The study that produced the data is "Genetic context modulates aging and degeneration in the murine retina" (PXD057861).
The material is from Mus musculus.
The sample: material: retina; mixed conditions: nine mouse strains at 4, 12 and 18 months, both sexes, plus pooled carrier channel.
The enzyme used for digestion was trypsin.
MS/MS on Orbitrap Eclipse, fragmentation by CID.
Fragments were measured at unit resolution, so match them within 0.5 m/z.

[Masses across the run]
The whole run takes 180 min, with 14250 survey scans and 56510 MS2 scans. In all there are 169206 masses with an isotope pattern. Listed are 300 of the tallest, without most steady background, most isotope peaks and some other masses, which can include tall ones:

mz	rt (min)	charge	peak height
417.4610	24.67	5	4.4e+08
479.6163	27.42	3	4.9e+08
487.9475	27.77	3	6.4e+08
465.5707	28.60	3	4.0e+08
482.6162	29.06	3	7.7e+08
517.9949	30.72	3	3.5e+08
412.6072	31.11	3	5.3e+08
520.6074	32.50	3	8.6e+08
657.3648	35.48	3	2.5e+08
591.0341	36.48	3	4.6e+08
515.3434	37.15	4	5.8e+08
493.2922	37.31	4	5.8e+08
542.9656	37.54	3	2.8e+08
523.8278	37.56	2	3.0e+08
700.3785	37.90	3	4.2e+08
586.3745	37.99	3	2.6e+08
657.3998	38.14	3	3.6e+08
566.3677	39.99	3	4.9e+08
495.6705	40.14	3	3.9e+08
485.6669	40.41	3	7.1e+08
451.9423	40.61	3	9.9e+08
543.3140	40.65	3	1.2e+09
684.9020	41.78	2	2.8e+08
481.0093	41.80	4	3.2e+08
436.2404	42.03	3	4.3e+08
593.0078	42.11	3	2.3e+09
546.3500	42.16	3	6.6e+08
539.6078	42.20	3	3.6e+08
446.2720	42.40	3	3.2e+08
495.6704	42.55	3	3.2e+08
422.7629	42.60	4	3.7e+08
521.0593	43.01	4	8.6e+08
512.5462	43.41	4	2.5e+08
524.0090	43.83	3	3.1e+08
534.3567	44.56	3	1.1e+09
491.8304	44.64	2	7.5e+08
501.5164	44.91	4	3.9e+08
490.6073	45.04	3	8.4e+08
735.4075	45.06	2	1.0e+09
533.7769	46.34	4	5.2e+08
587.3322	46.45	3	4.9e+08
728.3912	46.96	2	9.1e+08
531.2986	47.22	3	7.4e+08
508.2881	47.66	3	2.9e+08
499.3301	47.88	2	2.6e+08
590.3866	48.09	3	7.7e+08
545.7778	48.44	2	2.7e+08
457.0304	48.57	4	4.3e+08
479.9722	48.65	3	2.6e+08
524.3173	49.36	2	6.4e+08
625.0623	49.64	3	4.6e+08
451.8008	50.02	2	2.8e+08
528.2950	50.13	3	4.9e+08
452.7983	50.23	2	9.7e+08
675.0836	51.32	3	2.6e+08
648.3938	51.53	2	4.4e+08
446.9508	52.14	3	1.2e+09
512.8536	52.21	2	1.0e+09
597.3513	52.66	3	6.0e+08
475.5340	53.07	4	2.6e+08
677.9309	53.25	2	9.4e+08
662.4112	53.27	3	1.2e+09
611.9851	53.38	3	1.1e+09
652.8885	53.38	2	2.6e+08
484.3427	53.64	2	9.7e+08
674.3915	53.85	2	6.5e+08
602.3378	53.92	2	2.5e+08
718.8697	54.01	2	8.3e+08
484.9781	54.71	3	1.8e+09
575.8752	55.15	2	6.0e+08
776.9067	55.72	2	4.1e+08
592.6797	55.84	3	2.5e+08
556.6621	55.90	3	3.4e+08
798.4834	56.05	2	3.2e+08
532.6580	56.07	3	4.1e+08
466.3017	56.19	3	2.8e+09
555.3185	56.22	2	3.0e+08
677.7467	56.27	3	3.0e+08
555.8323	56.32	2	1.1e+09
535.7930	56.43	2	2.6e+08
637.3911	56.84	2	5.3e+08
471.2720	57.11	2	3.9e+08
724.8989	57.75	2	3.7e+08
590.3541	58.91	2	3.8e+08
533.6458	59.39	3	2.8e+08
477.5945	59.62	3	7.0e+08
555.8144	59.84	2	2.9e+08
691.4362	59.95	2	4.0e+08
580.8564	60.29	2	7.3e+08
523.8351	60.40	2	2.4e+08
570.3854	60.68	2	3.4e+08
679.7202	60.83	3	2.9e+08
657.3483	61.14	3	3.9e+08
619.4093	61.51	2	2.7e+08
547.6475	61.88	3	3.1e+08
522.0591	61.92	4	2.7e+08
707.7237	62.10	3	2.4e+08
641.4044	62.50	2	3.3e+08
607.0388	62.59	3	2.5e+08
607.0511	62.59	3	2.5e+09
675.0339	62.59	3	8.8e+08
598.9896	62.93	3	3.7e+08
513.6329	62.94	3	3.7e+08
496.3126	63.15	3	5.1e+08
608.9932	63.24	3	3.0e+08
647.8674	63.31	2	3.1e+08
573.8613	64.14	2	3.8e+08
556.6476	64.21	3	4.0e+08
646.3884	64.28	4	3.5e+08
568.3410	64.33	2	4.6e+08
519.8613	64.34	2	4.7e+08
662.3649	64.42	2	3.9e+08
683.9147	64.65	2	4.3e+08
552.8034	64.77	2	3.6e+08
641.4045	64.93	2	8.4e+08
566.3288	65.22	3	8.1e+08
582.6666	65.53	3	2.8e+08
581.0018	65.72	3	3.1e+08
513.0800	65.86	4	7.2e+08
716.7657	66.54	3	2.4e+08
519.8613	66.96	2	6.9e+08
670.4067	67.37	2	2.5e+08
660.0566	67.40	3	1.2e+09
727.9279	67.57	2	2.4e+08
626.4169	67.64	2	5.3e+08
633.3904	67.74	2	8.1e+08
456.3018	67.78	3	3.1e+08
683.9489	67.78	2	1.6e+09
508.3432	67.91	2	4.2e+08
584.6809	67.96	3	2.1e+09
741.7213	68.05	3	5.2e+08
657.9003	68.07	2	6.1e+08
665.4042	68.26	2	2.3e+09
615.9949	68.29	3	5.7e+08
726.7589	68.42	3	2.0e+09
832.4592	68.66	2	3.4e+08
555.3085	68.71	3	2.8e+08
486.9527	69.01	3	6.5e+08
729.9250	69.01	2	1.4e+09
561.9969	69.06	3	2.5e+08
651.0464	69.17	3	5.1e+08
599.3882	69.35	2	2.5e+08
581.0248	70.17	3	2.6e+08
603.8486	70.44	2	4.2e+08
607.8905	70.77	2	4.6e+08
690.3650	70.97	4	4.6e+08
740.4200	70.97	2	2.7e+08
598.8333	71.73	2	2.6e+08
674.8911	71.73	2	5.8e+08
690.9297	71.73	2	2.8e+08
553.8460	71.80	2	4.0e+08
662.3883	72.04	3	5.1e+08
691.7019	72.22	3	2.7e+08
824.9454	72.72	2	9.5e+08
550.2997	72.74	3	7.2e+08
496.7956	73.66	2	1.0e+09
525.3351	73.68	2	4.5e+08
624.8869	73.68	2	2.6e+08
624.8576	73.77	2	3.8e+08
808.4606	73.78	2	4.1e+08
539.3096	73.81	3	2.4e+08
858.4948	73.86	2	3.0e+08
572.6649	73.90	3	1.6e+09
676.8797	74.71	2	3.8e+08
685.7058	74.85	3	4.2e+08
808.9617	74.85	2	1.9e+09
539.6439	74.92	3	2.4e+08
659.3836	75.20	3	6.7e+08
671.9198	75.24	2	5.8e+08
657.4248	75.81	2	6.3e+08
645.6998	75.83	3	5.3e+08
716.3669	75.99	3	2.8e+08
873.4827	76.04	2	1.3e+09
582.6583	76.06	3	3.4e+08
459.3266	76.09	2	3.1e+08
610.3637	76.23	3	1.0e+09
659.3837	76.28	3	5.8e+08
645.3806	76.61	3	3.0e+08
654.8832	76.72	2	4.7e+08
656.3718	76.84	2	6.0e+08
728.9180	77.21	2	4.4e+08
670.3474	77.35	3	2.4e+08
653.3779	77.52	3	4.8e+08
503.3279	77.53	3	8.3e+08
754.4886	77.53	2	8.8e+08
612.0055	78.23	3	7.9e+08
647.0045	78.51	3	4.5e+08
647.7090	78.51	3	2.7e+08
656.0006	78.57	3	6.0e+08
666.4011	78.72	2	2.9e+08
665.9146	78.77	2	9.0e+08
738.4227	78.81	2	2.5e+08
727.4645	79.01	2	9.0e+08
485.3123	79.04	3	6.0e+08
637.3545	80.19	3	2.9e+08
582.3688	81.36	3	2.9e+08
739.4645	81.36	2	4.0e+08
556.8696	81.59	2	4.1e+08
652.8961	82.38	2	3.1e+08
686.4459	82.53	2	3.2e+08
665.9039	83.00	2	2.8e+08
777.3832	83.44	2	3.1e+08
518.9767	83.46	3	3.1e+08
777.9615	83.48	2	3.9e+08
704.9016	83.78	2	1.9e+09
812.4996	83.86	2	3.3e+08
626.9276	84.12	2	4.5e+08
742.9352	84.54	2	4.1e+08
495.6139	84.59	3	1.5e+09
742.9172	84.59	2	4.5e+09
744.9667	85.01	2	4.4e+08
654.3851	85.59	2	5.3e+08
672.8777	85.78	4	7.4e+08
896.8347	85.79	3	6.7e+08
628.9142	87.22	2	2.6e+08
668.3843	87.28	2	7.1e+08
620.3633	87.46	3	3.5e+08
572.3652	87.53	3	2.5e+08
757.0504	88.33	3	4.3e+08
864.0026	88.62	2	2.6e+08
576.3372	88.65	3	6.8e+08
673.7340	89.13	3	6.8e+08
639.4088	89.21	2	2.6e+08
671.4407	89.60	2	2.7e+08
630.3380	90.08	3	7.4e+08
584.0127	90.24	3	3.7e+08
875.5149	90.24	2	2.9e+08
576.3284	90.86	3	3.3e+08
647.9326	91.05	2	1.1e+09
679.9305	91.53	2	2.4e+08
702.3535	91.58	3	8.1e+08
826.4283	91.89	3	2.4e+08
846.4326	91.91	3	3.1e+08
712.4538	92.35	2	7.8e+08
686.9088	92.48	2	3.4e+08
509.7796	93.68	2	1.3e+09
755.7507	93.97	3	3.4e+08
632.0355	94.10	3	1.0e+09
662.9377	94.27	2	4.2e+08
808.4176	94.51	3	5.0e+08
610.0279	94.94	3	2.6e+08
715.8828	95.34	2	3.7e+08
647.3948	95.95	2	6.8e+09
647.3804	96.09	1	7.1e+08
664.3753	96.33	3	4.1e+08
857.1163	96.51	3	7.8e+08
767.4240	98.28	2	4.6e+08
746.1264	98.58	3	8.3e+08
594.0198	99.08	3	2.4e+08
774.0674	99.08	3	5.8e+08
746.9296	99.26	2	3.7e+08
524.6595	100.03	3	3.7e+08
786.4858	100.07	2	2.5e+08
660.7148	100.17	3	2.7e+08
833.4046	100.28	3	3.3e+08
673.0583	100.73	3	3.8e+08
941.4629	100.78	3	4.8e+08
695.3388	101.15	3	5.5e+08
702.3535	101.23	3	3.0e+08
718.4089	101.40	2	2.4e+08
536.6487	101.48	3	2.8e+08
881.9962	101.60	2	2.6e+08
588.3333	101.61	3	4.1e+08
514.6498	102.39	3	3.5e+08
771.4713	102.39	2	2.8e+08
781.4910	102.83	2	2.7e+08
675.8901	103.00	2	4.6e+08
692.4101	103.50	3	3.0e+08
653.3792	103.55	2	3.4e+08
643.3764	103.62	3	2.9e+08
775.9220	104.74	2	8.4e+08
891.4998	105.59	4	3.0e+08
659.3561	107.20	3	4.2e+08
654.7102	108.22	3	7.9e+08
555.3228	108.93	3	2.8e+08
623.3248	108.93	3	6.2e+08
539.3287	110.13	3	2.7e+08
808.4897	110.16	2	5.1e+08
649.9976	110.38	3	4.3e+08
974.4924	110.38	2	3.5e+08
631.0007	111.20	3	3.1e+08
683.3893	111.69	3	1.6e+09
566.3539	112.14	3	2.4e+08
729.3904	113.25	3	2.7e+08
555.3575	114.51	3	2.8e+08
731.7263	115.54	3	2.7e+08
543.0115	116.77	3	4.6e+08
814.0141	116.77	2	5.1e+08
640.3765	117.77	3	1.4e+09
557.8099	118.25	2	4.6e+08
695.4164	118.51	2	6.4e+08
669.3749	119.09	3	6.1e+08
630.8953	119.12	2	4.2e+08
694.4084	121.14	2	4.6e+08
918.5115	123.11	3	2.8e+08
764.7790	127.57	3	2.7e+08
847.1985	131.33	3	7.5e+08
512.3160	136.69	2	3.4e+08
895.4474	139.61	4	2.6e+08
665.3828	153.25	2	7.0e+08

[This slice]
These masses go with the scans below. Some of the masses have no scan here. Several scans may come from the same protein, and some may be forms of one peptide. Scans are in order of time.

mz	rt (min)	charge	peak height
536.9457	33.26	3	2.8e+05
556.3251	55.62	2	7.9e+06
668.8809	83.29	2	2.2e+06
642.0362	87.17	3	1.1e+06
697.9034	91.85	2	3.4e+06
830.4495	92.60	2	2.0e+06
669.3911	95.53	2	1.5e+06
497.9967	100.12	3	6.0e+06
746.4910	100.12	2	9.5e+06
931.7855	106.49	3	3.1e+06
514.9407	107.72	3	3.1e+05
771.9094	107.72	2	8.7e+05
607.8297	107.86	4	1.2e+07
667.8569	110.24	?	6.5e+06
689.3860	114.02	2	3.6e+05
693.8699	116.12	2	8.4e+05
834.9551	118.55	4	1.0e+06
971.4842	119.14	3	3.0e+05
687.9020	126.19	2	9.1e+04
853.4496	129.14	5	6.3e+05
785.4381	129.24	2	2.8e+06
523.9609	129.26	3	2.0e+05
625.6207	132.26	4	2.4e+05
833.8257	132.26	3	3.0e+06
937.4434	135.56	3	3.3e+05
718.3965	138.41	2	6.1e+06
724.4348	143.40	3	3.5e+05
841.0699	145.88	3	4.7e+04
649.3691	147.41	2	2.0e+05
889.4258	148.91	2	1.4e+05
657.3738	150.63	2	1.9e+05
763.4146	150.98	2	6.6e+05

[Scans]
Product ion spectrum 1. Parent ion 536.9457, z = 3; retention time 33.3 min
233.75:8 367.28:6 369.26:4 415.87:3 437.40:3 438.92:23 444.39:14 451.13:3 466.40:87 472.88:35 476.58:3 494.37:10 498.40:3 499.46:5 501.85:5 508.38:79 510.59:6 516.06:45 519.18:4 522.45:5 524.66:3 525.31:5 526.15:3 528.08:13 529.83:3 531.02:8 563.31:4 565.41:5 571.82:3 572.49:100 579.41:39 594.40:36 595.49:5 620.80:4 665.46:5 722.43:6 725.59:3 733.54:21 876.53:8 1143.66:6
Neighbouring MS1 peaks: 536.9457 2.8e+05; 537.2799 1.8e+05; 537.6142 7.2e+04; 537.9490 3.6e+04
Matches:
#1 [TMTpro]-GGC[Carbamidomethyl]PGPGGAGAPPPR, 99%
Source protein: Phosphatidate cytidylyltransferase 1 (Cds1, P98191)
Assigned peaks:
* 233.75 = y4(2+)
* 369.26 = y3
* 438.92 = y10(2+)
* 444.39 = b7(2+)
* 466.40 = y4
* 472.88 = b8(2+)
* 499.46 = b9-18(2+)
* 508.38 = b9(2+)
* 516.06 = y12(2+)
* 528.08 = b10-18(2+)
* 531.02 = prec-18(3+)
* 572.49 = b11(2+)
* 579.41 = b3
* 594.40 = y6
* 595.49 = y6 isotope
* 620.80 = b12(2+)
* 665.46 = y7
* 722.43 = y8
* 733.54 = b5
* 876.53 = y10
* 1143.66 = b11

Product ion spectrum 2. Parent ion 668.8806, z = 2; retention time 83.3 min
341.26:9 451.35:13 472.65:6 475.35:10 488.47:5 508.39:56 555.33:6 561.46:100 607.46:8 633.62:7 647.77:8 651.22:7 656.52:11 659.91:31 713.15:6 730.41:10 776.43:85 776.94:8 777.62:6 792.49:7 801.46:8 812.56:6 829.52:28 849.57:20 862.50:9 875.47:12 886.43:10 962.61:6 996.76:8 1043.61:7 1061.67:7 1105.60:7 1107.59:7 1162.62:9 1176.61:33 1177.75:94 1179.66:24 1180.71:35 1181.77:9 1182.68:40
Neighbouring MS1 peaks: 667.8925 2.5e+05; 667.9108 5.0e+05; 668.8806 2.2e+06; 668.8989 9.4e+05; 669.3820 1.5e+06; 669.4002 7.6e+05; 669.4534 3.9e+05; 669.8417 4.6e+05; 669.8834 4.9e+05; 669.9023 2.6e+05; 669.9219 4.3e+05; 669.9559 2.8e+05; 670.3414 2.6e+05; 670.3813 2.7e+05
Matches:
#1 [TMTpro]-GIWDVSVTR, 99%
Source protein: WD repeat-containing protein 37 (Wdr37, Q8CBE3)
Assigned peaks:
* 475.35 = b2
* 488.47 = y8(2+)
* 561.46 = y5
* 659.91 = prec-18(2+)
* 776.43 = b4
* 862.50 = y7
* 875.47 = b5
* 962.61 = b6
* 1043.61 = b7-18
* 1061.67 = b7
* 1162.62 = b8

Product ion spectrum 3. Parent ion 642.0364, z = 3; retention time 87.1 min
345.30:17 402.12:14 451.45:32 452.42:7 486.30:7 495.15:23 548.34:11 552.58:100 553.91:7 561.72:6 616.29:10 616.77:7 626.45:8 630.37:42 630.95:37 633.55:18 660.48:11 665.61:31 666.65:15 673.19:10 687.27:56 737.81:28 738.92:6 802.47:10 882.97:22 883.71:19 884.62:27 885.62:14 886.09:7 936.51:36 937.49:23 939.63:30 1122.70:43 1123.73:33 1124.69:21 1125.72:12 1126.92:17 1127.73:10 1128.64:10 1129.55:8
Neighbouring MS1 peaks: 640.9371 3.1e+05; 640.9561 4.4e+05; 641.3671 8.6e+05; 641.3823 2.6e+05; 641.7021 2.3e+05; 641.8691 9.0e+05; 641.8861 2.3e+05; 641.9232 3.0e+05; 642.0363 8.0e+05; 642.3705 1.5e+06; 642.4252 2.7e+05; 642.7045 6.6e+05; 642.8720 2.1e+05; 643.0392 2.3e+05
Matches:
#1 [TMTpro]-ANAVFEWHITK[TMTpro], 99%
Source protein: Peroxisomal multifunctional enzyme type 2 (Hsd17b4, P51660)
Assigned peaks:
* 402.12 = y4(2+)
* 451.45 = y1
* 452.42 = y1 isotope
* 495.15 = y5(2+)
* 552.58 = y2
* 561.72 = b7(2+)
* 630.37 = b8(2+)
* 660.48 = b4
* 665.61 = y3
* 666.65 = y3 isotope
* 687.27 = b9(2+)
* 737.81 = b10(2+)
* 802.47 = y4
* 936.51 = b6
* 937.49 = b6 isotope
* 1122.70 = b7
* 1123.73 = b7 isotope

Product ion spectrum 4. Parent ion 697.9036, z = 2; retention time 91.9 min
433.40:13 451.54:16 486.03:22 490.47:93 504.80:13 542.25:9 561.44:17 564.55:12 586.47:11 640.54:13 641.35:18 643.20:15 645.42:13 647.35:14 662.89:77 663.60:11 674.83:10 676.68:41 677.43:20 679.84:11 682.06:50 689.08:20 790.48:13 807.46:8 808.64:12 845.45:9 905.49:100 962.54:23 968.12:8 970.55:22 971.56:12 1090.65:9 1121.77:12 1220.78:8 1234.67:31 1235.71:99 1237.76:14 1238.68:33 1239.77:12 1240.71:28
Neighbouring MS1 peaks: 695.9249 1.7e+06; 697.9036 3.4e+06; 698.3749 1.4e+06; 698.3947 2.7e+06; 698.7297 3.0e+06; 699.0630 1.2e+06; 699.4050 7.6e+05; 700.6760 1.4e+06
Matches:
#1 [TMTpro]-QMLLDTLTR, 99%
Source protein: Guanylyl cyclase-activating protein 1 (Guca1a, P43081)
Assigned peaks:
* 433.40 = b1
* 490.47 = y4
* 677.43 = b3
* 689.08 = prec-18(2+)
* 790.48 = b4
* 905.49 = b5
* 962.54 = y8
* 1220.78 = b8

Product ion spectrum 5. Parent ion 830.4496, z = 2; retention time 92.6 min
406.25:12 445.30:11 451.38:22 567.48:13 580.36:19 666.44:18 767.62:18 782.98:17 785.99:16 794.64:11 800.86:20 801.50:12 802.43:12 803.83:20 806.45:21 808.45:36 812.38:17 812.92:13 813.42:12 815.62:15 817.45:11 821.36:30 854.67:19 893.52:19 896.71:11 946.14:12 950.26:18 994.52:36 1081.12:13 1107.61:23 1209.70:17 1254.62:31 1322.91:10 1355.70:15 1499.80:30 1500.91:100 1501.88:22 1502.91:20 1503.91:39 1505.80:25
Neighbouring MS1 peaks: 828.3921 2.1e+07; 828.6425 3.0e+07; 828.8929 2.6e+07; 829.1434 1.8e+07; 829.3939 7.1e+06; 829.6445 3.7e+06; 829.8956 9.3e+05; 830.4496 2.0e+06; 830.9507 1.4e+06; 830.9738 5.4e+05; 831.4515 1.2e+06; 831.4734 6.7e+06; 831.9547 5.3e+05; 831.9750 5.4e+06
Matches:
#1 [TMTpro]-TFLTSPEELYR, 99%
Source protein: Activator of 90 kDa heat shock protein ATPase homolog 1 (Ahsa1, Q8BK64)
Assigned peaks:
* 406.25 = b1
* 451.38 = y3
* 580.36 = y4
* 666.44 = b3
* 767.62 = b4
* 806.45 = y6
* 821.36 = prec-18(2+)
* 854.67 = b5
* 893.52 = y7
* 994.52 = y8
* 1107.61 = y9
* 1209.70 = b8
* 1254.62 = y10
* 1322.91 = b9

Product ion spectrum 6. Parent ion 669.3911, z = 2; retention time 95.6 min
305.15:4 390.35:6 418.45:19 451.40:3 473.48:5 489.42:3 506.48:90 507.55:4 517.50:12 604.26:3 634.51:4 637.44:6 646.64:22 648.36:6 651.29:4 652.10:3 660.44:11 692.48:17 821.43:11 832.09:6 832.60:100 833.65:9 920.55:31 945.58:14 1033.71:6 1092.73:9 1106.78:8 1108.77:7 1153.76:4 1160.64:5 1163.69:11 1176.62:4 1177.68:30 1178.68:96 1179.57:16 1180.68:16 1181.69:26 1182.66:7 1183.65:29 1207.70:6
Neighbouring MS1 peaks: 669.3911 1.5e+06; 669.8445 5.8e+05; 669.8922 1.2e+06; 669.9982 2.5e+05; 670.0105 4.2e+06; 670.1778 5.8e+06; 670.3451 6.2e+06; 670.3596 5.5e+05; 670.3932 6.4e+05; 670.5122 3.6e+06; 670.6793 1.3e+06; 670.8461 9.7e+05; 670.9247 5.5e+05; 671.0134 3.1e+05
Matches:
#1 [TMTpro]-LVEADLFAR, 99%
Source protein: E3 ubiquitin-protein ligase RNF14 (Rnf14, Q9JI90)
Assigned peaks:
* 390.35 = a1
* 418.45 = b1
* 506.48 = y4
* 507.55 = y4 isotope
* 517.50 = b2
* 604.26 = y5-17
* 646.64 = b3
* 660.44 = prec-18(2+)
* 692.48 = y6
* 821.43 = y7
* 832.60 = b5
* 833.65 = b5 isotope
* 920.55 = y8
* 945.58 = b6
* 1092.73 = b7
* 1163.69 = b8

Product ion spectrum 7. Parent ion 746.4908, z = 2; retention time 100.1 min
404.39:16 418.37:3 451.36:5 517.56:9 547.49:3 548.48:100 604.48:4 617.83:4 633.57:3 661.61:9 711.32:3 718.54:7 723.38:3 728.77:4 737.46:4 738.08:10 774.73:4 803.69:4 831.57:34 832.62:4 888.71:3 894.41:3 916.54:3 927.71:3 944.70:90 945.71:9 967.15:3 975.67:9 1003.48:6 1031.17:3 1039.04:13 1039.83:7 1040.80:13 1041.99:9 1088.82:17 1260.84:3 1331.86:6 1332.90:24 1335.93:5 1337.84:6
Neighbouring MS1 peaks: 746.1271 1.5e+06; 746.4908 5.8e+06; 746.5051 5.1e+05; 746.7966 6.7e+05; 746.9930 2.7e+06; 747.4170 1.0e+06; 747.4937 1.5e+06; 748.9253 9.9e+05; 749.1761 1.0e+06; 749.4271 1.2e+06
Matches:
#1 [TMTpro]-VNISLLPK[TMTpro], 90%
#2 [TMTpro]-VINSLLPK[TMTpro], 5%
The order of two neighbouring residues is in doubt.
Source protein: N-acetylglucosamine-1-phosphotransferase subunits alpha/beta (Gnptab, Q69ZN6)
Assigned peaks (best match):
* 404.39 = b1
* 451.36 = y1
* 548.48 = y2
* 661.61 = y3
* 718.54 = b4
* 774.73 = y4
* 803.69 = a5
* 831.57 = b5
* 832.62 = b5 isotope
* 927.71 = b6-17
* 944.70 = b6
* 945.71 = b6 isotope
* 1088.82 = y7

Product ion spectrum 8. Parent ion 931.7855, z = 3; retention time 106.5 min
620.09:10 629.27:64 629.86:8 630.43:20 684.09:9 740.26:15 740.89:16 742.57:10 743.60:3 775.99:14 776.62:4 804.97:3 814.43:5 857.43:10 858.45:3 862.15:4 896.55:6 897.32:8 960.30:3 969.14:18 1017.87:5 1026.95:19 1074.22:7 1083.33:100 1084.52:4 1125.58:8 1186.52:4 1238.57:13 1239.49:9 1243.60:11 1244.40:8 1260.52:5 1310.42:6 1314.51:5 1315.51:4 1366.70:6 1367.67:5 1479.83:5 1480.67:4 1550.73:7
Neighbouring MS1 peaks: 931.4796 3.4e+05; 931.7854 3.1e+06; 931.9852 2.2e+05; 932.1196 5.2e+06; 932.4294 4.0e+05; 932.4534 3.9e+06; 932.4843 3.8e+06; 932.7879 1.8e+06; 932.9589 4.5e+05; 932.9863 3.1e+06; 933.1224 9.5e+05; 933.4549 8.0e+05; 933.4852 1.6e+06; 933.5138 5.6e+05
Matches:
#1 [TMTpro]-SEMDETQIQLAGDDVDLPEDLR, 90%
Source protein: Complexin-4 (Cplx4, Q80WM3)
Assigned peaks:
* 620.09 = b8(2+)
* 629.27 = y5
* 684.09 = b9(2+)
* 742.57 = y6
* 743.60 = y6 isotope
* 775.99 = b11(2+)
* 857.43 = y7
* 858.45 = y7 isotope
* 862.15 = b13(2+)
* 896.55 = b5
* 969.14 = b15(2+)
* 1026.95 = b16(2+)
* 1074.22 = b17-18(2+)
* 1083.33 = b17(2+)
* 1125.58 = b7
* 1186.52 = y10
* 1238.57 = b8
* 1239.49 = b8 isotope
* 1243.60 = y11
* 1310.42 = b21(2+)
* 1314.51 = y12
* 1315.51 = y12 isotope
* 1366.70 = b9
* 1367.67 = b9 isotope
* 1479.83 = b10
* 1480.67 = b10 isotope
* 1550.73 = b11

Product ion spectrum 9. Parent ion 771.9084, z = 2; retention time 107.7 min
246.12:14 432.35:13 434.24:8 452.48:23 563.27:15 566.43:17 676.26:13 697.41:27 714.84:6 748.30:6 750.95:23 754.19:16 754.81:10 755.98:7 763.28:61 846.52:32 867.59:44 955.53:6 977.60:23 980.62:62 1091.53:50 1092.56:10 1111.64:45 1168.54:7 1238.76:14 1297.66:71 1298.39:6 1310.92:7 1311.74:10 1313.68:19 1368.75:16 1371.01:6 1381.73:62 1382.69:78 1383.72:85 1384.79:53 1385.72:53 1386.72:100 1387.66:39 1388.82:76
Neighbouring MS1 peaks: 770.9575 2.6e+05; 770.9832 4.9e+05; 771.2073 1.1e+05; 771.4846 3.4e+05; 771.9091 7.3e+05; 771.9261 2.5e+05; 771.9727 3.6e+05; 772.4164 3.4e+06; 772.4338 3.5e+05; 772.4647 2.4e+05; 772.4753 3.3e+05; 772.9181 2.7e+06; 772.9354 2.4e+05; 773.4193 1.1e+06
Matches:
#1 [TMTpro]-FNMGLLMGEAR, 99%
Source protein: Glutamine--tRNA ligase (Qars1, Q8BML9)
Assigned peaks:
* 246.12 = y2
* 432.35 = y4
* 452.48 = b1
* 563.27 = y5
* 566.43 = b2
* 676.26 = y6
* 697.41 = b3
* 763.28 = prec-18(2+)
* 846.52 = y8
* 867.59 = b5
* 977.60 = y9
* 980.62 = b6
* 1091.53 = y10
* 1092.56 = y10 isotope
* 1111.64 = b7
* 1168.54 = b8
* 1297.66 = b9
* 1368.75 = b10

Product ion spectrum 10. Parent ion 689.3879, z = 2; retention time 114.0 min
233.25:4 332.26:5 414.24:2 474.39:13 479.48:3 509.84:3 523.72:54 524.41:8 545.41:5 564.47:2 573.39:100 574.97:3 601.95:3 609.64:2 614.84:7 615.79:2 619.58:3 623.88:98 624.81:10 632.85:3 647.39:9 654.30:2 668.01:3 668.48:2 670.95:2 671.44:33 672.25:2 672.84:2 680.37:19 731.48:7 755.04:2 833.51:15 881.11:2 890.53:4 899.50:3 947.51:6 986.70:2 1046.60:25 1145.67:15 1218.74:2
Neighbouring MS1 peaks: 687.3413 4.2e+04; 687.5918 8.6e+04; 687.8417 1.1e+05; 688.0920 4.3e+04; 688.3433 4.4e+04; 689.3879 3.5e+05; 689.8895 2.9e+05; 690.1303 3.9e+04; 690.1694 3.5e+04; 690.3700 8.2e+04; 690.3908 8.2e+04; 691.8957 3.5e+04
Matches:
#1 [TMTpro]-SSPAWGGVVTL, 99%
Source protein: Alanyl-tRNA editing protein Aarsd1 (Aarsd1, Q3THG9)
Assigned peaks:
* 233.25 = y2
* 332.26 = y3
* 479.48 = b2
* 545.41 = y6
* 647.39 = b4
* 680.37 = prec-18(2+)
* 731.48 = y7
* 833.51 = b5
* 890.53 = b6
* 899.50 = y9
* 947.51 = b7
* 1046.60 = b8
* 1145.67 = b9

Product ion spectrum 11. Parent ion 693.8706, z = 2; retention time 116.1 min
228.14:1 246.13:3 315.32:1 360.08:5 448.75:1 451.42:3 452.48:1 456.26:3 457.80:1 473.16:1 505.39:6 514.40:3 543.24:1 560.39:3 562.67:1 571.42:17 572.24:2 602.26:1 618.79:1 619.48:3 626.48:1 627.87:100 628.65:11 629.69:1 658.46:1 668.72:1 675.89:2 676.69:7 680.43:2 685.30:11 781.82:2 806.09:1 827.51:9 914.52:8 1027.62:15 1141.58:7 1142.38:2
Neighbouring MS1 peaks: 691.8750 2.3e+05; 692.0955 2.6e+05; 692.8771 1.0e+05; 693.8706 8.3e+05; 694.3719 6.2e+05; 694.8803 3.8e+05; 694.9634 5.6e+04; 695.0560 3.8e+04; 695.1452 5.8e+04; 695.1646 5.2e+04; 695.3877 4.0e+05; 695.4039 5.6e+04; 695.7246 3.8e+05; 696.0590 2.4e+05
Matches:
#1 [TMTpro]-FNNFSLNLN, 99%
Source protein: Glucose-6-phosphate isomerase (Gpi, P06745)
Assigned peaks:
* 246.13 = y2
* 456.26 = y4-17
* 560.39 = y5
* 680.43 = b3
* 827.51 = b4
* 914.52 = b5
* 1027.62 = b6
* 1141.58 = b7
* 1142.38 = b7 isotope

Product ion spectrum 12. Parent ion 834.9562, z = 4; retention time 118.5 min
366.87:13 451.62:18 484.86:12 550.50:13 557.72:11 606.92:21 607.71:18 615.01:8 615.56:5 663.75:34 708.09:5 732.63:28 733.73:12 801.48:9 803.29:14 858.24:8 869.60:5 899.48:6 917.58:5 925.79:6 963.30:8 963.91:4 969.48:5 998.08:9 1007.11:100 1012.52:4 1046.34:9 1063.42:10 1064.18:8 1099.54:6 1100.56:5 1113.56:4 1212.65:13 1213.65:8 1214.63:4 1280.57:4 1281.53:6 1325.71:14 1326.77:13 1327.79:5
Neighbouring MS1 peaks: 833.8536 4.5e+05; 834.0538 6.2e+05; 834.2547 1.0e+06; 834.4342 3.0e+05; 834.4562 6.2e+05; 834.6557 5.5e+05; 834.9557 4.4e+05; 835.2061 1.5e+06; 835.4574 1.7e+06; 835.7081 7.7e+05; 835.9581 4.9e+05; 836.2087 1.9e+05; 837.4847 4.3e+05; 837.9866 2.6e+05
Matches:
#1 [TMTpro]-TEFTQGMILPTVNGESVDPVGQPALK[TMTpro], 90%
Source protein: Activator of 90 kDa heat shock protein ATPase homolog 1 (Ahsa1, Q8BK64)
Assigned peaks:
* 366.87 = y4(2+)
* 484.86 = b6(2+)
* 550.50 = b7(2+)
* 557.72 = y8(2+)
* 606.92 = b8(2+)
* 615.01 = y9(2+)
* 708.09 = y11(2+)
* 732.63 = y4
* 733.73 = y4 isotope
* 858.24 = y14(2+)
* 917.58 = y6
* 1046.34 = b17-18(2+)
* 1063.42 = y18(2+)
* 1099.54 = b7
* 1100.56 = b7 isotope
* 1212.65 = b8
* 1325.71 = b9
* 1326.77 = b9 isotope

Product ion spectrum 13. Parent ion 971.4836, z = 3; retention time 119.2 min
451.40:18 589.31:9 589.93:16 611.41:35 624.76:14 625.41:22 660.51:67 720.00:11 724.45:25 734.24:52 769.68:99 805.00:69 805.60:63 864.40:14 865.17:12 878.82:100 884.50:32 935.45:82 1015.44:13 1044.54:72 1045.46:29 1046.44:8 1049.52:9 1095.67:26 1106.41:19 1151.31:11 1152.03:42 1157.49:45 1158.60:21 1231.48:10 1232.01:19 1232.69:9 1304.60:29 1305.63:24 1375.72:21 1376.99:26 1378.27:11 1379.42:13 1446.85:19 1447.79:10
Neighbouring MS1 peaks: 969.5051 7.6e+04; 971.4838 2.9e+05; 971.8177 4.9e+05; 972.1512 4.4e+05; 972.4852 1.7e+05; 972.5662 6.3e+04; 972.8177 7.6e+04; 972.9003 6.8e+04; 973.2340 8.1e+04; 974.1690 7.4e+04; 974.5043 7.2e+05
Matches:
#1 [TMTpro]-IDYGTGHEAAFAAFLC[Carbamidomethyl]C[Carbamidomethyl]LC[Carbamidomethyl]K[TMTpro], 99%
Source protein: Serine/threonine-protein phosphatase 2A activator (Ptpa, P58389)
Assigned peaks:
* 451.40 = y1
* 589.31 = b8(2+)
* 611.41 = y2
* 624.76 = b9(2+)
* 660.51 = b10(2+)
* 724.45 = y3
* 734.24 = b11(2+)
* 769.68 = b12(2+)
* 805.00 = b13(2+)
* 878.82 = b14(2+)
* 884.50 = y4
* 935.45 = b15(2+)
* 1015.44 = b16(2+)
* 1044.54 = y5
* 1045.46 = y5 isotope
* 1152.03 = b18(2+)
* 1157.49 = y6
* 1158.60 = y6 isotope
* 1232.01 = b19(2+)
* 1304.60 = y7
* 1305.63 = y7 isotope
* 1375.72 = y8
* 1446.85 = y9
* 1447.79 = y9 isotope

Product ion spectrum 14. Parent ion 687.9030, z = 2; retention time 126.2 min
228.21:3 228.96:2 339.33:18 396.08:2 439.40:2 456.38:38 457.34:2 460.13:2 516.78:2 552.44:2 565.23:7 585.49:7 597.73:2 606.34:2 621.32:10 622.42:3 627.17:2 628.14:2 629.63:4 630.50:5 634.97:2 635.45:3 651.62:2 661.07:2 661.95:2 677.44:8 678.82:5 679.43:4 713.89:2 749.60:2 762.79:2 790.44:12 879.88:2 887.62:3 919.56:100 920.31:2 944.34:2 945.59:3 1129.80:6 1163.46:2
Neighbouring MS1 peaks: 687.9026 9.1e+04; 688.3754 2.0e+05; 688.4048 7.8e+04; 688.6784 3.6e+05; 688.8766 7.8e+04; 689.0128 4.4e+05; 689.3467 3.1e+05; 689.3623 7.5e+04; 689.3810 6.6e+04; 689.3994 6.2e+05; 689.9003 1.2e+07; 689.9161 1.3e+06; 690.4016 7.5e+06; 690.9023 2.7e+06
Matches:
#1 [TMTpro]-AMAVLEPLQV, 85%
Source protein: Glutamine--tRNA ligase (Qars1, Q8BML9)
Assigned peaks:
* 228.21 = y2-18
* 439.40 = y4-17
* 456.38 = y4
* 457.34 = y4 isotope
* 585.49 = y5
* 677.44 = b4
* 790.44 = b5
* 919.56 = b6
* 1129.80 = b8

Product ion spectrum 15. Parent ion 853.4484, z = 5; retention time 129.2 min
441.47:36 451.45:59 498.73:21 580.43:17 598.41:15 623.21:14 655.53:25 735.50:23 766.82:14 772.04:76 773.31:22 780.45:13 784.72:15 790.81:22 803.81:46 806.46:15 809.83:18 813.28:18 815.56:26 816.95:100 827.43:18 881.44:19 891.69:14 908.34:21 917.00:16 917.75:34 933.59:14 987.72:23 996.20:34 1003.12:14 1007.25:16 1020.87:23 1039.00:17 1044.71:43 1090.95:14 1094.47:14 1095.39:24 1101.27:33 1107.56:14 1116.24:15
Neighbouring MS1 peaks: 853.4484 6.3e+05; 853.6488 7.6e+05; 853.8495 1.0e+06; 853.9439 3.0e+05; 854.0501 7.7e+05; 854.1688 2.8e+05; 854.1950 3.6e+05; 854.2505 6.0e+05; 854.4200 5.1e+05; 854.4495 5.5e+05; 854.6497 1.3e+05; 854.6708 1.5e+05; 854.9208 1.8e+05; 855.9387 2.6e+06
Matches:
#1 [Acetyl]-AAPGPVSPEAPFDPSK[TMTpro]PPVIEGFSPTVYSNPEGFK[TMTpro], 90%
Source protein: HIG1 domain family member 2A (Higd2a, Q9CQJ1)
Assigned peaks:
* 441.47 = y5(2+)
* 451.45 = y1
* 580.43 = y2-18
* 598.41 = y2
* 655.53 = y3
* 772.04 = y11(2+)
* 784.72 = y4
* 815.56 = y12(2+)
* 881.44 = y5
* 917.75 = y14(2+)
* 987.72 = b17-18(2+)
* 996.20 = y22(3+)

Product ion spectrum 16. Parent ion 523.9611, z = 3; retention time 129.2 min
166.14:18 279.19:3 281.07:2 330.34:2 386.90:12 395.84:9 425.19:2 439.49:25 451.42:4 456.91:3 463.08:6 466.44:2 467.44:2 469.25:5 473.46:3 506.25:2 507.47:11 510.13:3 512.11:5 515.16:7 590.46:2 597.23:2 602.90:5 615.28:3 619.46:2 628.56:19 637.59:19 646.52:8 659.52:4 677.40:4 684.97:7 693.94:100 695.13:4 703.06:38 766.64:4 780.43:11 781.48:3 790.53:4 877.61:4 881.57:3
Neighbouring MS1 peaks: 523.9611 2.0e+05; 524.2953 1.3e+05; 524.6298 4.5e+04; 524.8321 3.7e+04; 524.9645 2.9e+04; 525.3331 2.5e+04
Matches:
#1 [TMTpro]-TLASLSPETSLF, 90%
Source protein: Glucose-6-phosphate isomerase (Gpi, P06745)
Assigned peaks:
* 166.14 = y1
* 279.19 = y2
* 395.84 = b5(2+)
* 439.49 = b6(2+)
* 467.44 = y4
* 590.46 = b3
* 602.90 = b9(2+)
* 637.59 = b10-18(2+)
* 646.52 = b10(2+)
* 659.52 = b4-18
* 677.40 = b4
* 693.94 = b11-18(2+)
* 703.06 = b11(2+)
* 780.43 = y7
* 781.48 = y7 isotope
* 790.53 = b5
* 877.61 = b6

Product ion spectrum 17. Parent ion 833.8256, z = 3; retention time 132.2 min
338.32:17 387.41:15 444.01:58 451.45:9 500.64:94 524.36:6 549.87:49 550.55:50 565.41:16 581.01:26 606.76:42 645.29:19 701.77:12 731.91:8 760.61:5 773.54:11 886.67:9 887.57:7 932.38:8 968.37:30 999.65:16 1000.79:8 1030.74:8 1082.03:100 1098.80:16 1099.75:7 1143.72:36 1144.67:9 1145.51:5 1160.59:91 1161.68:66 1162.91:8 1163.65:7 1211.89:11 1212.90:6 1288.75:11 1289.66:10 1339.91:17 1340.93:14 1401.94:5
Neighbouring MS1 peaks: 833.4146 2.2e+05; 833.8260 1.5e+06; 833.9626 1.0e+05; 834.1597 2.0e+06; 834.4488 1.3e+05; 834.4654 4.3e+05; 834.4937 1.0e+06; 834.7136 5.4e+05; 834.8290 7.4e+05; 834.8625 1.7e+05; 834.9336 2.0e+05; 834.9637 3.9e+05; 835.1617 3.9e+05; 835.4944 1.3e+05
Matches:
#1 [TMTpro]-VLQQLLVLQPEQQLNIYR, 99%
Source protein: Phosphatidate cytidylyltransferase 1 (Cds1, P98191)
Assigned peaks:
* 338.32 = y2
* 387.41 = b4(2+)
* 444.01 = b5(2+)
* 451.45 = y3
* 500.64 = b6(2+)
* 549.87 = b7(2+)
* 565.41 = y4
* 581.01 = y9(2+)
* 606.76 = b8(2+)
* 645.29 = y10(2+) or b3
* 701.77 = y11(2+)
* 773.54 = b4
* 886.67 = b5
* 968.37 = b14(2+)
* 999.65 = b6
* 1000.79 = b6 isotope
* 1082.03 = b16(2+)
* 1098.80 = b7
* 1099.75 = b7 isotope
* 1160.59 = y9
* 1161.68 = y9 isotope
* 1163.65 = b17(2+)
* 1211.89 = b8
* 1212.90 = b8 isotope
* 1288.75 = y10
* 1289.66 = y10 isotope
* 1339.91 = b9
* 1340.93 = b9 isotope
* 1401.94 = y11

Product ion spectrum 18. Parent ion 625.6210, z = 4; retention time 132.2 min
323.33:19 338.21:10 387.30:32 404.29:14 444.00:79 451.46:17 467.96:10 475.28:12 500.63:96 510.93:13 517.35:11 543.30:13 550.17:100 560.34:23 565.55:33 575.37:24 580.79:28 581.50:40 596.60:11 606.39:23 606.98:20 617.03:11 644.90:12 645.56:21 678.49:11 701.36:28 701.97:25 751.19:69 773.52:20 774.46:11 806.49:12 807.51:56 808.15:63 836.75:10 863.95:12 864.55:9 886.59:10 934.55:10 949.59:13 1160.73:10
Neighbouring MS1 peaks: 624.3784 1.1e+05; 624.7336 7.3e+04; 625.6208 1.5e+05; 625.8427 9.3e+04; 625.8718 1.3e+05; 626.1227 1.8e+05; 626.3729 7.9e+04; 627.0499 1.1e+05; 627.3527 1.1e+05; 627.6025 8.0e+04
The same neutral mass as scan 17, in a different charge state and at about the same time. Shared peaks include that scan's b6(2+), b7(2+), y2, y3, y4, y9, y9(2+) and y11(2+).
Matches:
#1 [TMTpro]-VLQQLLVLQPEQQLNIYR, 99%
Source protein: Phosphatidate cytidylyltransferase 1 (Cds1, P98191)
Assigned peaks:
* 338.21 = y2
* 387.30 = b4(2+)
* 404.29 = b1
* 444.00 = b5(2+)
* 451.46 = y3
* 467.96 = y7(2+)
* 500.63 = b6(2+)
* 517.35 = b2
* 550.17 = b7(2+)
* 565.55 = y4
* 580.79 = y9(2+)
* 644.90 = y10(2+)
* 645.56 = b3
* 678.49 = y5
* 701.36 = y11(2+)
* 751.19 = y12(2+)
* 773.52 = b4
* 774.46 = b4 isotope
* 806.49 = y6
* 807.51 = y13(2+)
* 863.95 = y14(2+)
* 886.59 = b5
* 934.55 = y7
* 1160.73 = y9

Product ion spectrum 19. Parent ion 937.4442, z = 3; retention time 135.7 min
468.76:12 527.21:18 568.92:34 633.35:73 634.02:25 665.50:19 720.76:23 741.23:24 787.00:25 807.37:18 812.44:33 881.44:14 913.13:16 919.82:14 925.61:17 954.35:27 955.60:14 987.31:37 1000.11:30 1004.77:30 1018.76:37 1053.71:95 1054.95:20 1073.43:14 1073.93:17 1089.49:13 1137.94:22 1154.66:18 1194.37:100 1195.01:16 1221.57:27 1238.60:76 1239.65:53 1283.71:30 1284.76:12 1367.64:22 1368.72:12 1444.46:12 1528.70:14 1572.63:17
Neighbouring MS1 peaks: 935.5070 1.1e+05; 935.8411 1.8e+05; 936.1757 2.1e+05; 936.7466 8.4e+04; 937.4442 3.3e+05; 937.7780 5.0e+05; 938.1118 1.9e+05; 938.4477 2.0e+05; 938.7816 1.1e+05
Matches:
#1 [TMTpro]-SDVNSFVTEC[Carbamidomethyl]EPSELFQLQNY, 99%
Source protein: Phosphatidate cytidylyltransferase 1 (Cds1, P98191)
Assigned peaks:
* 665.50 = y5
* 787.00 = b11(2+)
* 807.37 = b5
* 812.44 = y6
* 925.61 = y7
* 954.35 = b6
* 1000.11 = b15(2+)
* 1053.71 = b7
* 1073.93 = b16(2+)
* 1137.94 = b17(2+)
* 1154.66 = b8
* 1194.37 = b18(2+)
* 1221.57 = y10-17
* 1238.60 = y10
* 1239.65 = y10 isotope
* 1283.71 = b9
* 1284.76 = b9 isotope
* 1367.64 = y11
* 1368.72 = y11 isotope
* 1572.63 = b11

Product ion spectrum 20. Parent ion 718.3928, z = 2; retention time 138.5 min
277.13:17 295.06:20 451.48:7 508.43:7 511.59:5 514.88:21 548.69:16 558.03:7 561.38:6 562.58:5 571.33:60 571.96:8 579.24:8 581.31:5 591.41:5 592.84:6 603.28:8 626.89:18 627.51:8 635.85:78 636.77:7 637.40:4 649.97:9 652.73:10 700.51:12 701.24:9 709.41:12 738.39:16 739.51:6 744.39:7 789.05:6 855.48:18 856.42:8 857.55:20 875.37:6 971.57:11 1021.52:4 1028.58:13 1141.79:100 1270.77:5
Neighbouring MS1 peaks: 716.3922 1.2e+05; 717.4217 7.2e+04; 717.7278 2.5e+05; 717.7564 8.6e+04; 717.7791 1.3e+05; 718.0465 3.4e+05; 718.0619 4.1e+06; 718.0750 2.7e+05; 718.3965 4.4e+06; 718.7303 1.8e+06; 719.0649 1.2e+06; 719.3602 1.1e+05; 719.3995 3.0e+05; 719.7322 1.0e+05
Matches:
#1 [TMTpro]-LYYLNGIEF, 99%
Source protein: Prenylcysteine oxidase 1 (Pcyox1, Q9CQF9)
Assigned peaks:
* 277.13 = y2-18
* 295.06 = y2
* 561.38 = y5-18
* 579.24 = y5
* 581.31 = b2
* 709.41 = prec-18(2+)
* 744.39 = b3
* 855.48 = y7
* 856.42 = y7 isotope
* 857.55 = b4
* 971.57 = b5
* 1028.58 = b6
* 1141.79 = b7
* 1270.77 = b8

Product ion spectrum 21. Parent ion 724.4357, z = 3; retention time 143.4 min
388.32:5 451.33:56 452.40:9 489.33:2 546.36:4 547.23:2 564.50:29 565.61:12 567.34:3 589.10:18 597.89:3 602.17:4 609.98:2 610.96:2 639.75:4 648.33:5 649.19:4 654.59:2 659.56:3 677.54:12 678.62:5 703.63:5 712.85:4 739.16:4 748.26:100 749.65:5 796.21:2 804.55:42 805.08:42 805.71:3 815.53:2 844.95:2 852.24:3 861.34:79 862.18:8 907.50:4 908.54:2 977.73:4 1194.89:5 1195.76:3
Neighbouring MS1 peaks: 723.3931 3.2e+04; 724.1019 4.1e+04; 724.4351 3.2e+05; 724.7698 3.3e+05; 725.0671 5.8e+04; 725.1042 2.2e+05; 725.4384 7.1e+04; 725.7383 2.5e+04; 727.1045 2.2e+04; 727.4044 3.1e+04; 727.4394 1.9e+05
Matches:
#1 [TMTpro]-FNLDLSTVTQALLK[TMTpro], 99%
Source protein: Telomeric repeat-binding factor 2-interacting protein 1 (Terf2ip, Q91VL8)
Assigned peaks:
* 451.33 = y1
* 546.36 = y2-18
* 564.50 = y2
* 565.61 = y2 isotope
* 589.10 = b8-18(2+)
* 597.89 = b8(2+)
* 648.33 = b9(2+)
* 659.56 = y3-18
* 677.54 = y3
* 678.62 = y3 isotope
* 703.63 = b10-18(2+)
* 748.26 = b11(2+)
* 804.55 = b12(2+)
* 861.34 = b13(2+)
* 907.50 = b5
* 908.54 = b5 isotope
* 977.73 = y6
* 1194.89 = b8
* 1195.76 = b8 isotope

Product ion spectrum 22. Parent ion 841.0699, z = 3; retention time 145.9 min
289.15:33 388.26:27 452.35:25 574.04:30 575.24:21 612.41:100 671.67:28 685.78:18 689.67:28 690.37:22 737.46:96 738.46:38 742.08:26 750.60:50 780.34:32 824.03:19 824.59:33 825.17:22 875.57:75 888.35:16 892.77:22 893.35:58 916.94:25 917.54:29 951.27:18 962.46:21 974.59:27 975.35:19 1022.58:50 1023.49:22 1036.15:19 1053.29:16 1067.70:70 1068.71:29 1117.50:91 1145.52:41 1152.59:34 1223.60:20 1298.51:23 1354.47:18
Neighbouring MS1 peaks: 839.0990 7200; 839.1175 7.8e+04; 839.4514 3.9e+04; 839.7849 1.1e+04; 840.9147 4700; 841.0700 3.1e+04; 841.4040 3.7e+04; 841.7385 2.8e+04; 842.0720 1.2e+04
Matches:
#1 [TMTpro]-FGIDPQNM[Oxidation]FEFWDWVGGR, 99%
Source protein: Glucose-6-phosphate isomerase (Gpi, P06745)
Assigned peaks:
* 289.15 = y3
* 388.26 = y4
* 452.35 = b1
* 612.41 = b8(2+)
* 685.78 = b9(2+)
* 737.46 = b4
* 738.46 = b4 isotope
* 750.60 = b10(2+)
* 780.34 = y12(2+)
* 824.03 = b11(2+)
* 875.57 = y7
* 893.35 = y14(2+)
* 916.94 = b12(2+)
* 962.46 = b6
* 974.59 = b13(2+)
* 1022.58 = y8
* 1023.49 = y8 isotope
* 1067.70 = b14(2+)
* 1117.50 = b15(2+)
* 1145.52 = b16(2+)
* 1223.60 = b8
* 1298.51 = y10

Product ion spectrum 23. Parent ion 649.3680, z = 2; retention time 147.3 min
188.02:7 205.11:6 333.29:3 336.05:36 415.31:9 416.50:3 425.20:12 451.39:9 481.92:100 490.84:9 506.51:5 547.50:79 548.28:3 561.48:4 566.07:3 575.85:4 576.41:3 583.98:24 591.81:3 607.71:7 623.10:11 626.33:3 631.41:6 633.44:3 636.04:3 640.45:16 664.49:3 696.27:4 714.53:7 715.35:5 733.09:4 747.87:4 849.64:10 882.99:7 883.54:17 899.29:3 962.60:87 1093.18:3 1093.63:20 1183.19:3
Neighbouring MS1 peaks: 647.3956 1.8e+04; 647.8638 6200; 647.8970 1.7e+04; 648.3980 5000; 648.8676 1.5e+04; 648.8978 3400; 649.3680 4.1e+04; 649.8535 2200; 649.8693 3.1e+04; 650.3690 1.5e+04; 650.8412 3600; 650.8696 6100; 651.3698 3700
Matches:
#1 [TMTpro]-IFVQGIMW, 99%
Source protein: Glucose-6-phosphate isomerase (Gpi, P06745)
Assigned peaks:
* 205.11 = y1
* 336.05 = y2
* 547.50 = b2-18
* 640.45 = prec-18(2+)
* 664.49 = b3
* 849.64 = b5
* 962.60 = b6
* 1093.63 = b7

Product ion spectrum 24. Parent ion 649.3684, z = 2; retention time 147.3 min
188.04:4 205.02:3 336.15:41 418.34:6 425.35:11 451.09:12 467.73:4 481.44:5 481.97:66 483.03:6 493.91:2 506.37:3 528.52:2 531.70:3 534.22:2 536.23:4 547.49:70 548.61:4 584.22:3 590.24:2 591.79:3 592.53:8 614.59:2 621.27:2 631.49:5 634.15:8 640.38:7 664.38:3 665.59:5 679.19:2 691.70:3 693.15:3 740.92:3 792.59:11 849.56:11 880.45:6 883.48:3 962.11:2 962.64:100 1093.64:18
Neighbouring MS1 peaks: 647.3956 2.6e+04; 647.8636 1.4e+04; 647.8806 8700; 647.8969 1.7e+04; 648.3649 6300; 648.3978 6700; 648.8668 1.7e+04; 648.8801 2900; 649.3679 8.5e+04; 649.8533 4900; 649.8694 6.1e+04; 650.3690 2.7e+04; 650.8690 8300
Same precursor as scan 23 and at about the same time. The peaks in common include scan 23's b3, b5, b6, b7, y1 and y2.
Matches:
#1 [TMTpro]-IFVQGIMW, 99%
Source protein: Glucose-6-phosphate isomerase (Gpi, P06745)
Assigned peaks:
* 205.02 = y1
* 336.15 = y2
* 418.34 = b1
* 506.37 = y4
* 547.49 = b2-18
* 548.61 = b2-18 isotope
* 640.38 = prec-18(2+)
* 664.38 = b3
* 792.59 = b4
* 849.56 = b5
* 880.45 = y7
* 962.64 = b6
* 1093.64 = b7

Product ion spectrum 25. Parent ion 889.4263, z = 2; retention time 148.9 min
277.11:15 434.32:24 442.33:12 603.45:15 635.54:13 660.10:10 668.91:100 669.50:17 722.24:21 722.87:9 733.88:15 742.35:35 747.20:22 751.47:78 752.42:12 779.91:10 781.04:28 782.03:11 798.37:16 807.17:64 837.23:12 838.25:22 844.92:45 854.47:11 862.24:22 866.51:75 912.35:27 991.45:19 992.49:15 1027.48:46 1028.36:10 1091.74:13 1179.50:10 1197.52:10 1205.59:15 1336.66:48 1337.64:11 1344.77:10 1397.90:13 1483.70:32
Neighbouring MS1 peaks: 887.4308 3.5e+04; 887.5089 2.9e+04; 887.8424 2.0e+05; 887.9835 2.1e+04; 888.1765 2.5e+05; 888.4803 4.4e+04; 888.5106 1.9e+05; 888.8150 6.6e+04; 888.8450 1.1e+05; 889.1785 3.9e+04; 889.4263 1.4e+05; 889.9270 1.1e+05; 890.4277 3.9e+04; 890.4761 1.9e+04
Matches:
#1 [TMTpro]-EFGIDPQNMFEF, 99%
Source protein: Glucose-6-phosphate isomerase (Gpi, P06745)
Assigned peaks:
* 277.11 = y2-18
* 434.32 = b1
* 442.33 = y3
* 751.47 = b4
* 752.42 = b4 isotope
* 798.37 = y6-17
* 866.51 = b5
* 912.35 = y7
* 1027.48 = y8
* 1028.36 = y8 isotope
* 1179.50 = y10-18
* 1197.52 = y10
* 1205.59 = b8
* 1336.66 = b9
* 1337.64 = b9 isotope
* 1344.77 = y11
* 1483.70 = b10

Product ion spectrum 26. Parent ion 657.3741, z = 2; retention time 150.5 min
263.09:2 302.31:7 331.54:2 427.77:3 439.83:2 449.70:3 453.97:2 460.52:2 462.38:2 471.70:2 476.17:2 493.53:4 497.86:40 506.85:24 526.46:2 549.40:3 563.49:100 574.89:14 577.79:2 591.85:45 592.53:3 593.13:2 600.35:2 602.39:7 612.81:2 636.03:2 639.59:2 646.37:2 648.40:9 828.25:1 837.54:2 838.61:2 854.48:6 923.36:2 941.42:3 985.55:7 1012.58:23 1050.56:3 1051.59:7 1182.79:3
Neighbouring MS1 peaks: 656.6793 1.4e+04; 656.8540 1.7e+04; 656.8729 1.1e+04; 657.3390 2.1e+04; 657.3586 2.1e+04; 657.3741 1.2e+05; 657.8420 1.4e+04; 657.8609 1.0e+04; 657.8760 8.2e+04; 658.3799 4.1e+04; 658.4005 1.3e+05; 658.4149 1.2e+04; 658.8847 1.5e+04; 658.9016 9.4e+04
Matches:
#1 [TMTpro]-YSLWSAIGL, 90%
Source protein: Glucose-6-phosphate isomerase (Gpi, P06745)
Assigned peaks:
* 302.31 = y3
* 648.40 = prec-18(2+)
* 854.48 = b4
* 941.42 = b5
* 1012.58 = b6
* 1182.79 = b8

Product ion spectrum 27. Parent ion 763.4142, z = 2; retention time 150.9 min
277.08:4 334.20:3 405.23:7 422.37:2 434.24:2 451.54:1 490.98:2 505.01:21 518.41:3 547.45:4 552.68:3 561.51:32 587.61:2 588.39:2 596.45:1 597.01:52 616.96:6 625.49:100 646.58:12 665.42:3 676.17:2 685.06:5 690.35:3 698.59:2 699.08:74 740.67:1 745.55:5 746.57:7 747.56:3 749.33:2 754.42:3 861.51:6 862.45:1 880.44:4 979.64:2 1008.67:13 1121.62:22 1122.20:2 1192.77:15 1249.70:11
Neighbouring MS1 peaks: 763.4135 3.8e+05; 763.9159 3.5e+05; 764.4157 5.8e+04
Matches: no confident match

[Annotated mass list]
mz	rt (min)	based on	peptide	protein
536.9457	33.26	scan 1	[TMTpro]-GGC[Carbamidomethyl]PGPGGAGAPPPR	Cds1
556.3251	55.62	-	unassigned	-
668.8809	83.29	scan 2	[TMTpro]-GIWDVSVTR	Wdr37
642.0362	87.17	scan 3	[TMTpro]-ANAVFEWHITK[TMTpro]	Hsd17b4
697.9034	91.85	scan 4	[TMTpro]-QMLLDTLTR	Guca1a
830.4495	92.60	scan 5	[TMTpro]-TFLTSPEELYR	Ahsa1
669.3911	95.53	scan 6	[TMTpro]-LVEADLFAR	Rnf14
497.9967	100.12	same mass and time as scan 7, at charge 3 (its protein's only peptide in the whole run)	[TMTpro]-VNISLLPK[TMTpro]	Gnptab (rests on one peptide)
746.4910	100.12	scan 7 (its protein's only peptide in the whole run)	[TMTpro]-VNISLLPK[TMTpro]	Gnptab (rests on one peptide)
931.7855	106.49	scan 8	[TMTpro]-SEMDETQIQLAGDDVDLPEDLR	Cplx4
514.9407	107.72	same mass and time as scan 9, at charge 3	[TMTpro]-FNMGLLMGEAR	Qars1
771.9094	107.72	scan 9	[TMTpro]-FNMGLLMGEAR	Qars1
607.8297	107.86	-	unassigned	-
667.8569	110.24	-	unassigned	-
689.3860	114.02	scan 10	[TMTpro]-SSPAWGGVVTL	Aarsd1
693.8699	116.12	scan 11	[TMTpro]-FNNFSLNLN	Gpi
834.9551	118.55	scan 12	[TMTpro]-TEFTQGMILPTVNGESVDPVGQPALK[TMTpro]	Ahsa1
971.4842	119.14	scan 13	[TMTpro]-IDYGTGHEAAFAAFLC[Carbamidomethyl]C[Carbamidomethyl]LC[Carbamidomethyl]K[TMTpro]	Ptpa
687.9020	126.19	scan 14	[TMTpro]-AMAVLEPLQV	Qars1
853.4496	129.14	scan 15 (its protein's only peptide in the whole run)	[Acetyl]-AAPGPVSPEAPFDPSK[TMTpro]PPVIEGFSPTVYSNPEGFK[TMTpro]	Higd2a (rests on one peptide)
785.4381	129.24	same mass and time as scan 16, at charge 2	[TMTpro]-TLASLSPETSLF	Gpi
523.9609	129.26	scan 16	[TMTpro]-TLASLSPETSLF	Gpi
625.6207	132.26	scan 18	[TMTpro]-VLQQLLVLQPEQQLNIYR	Cds1
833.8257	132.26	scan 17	[TMTpro]-VLQQLLVLQPEQQLNIYR	Cds1
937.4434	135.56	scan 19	[TMTpro]-SDVNSFVTEC[Carbamidomethyl]EPSELFQLQNY	Cds1
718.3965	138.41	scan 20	[TMTpro]-LYYLNGIEF	Pcyox1
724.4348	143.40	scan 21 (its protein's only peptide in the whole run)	[TMTpro]-FNLDLSTVTQALLK[TMTpro]	Terf2ip (rests on one peptide)
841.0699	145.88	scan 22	[TMTpro]-FGIDPQNM[Oxidation]FEFWDWVGGR	Gpi
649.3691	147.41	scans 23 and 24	[TMTpro]-IFVQGIMW	Gpi
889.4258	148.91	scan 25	[TMTpro]-EFGIDPQNMFEF	Gpi
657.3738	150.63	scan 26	[TMTpro]-YSLWSAIGL	Gpi
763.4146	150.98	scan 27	unassigned	-

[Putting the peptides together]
- Scans 1, 17, 18 and 19: 3 peptides of Phosphatidate cytidylyltransferase 1 (Cds1, P98191). These scans cover residues 8-22, 312-332 and 426-443 of its 461 residues.
- Scans 5 and 12: 2 peptides of Activator of 90 kDa heat shock protein ATPase homolog 1 (Ahsa1, Q8BK64). These scans cover residues 157-182 and 214-224 of its 338 residues.
- Scans 9 and 14: 2 peptides of Glutamine--tRNA ligase (Qars1, Q8BML9). These scans cover residues 144-154 and 568-577 of its 775 residues.
- Scans 11, 16, 22, 23, 24, 25 and 26: 6 peptides of Glucose-6-phosphate isomerase (Gpi, P06745). These scans cover residues 37-45, 195-206, 255-282 and 498-505 of its 558 residues.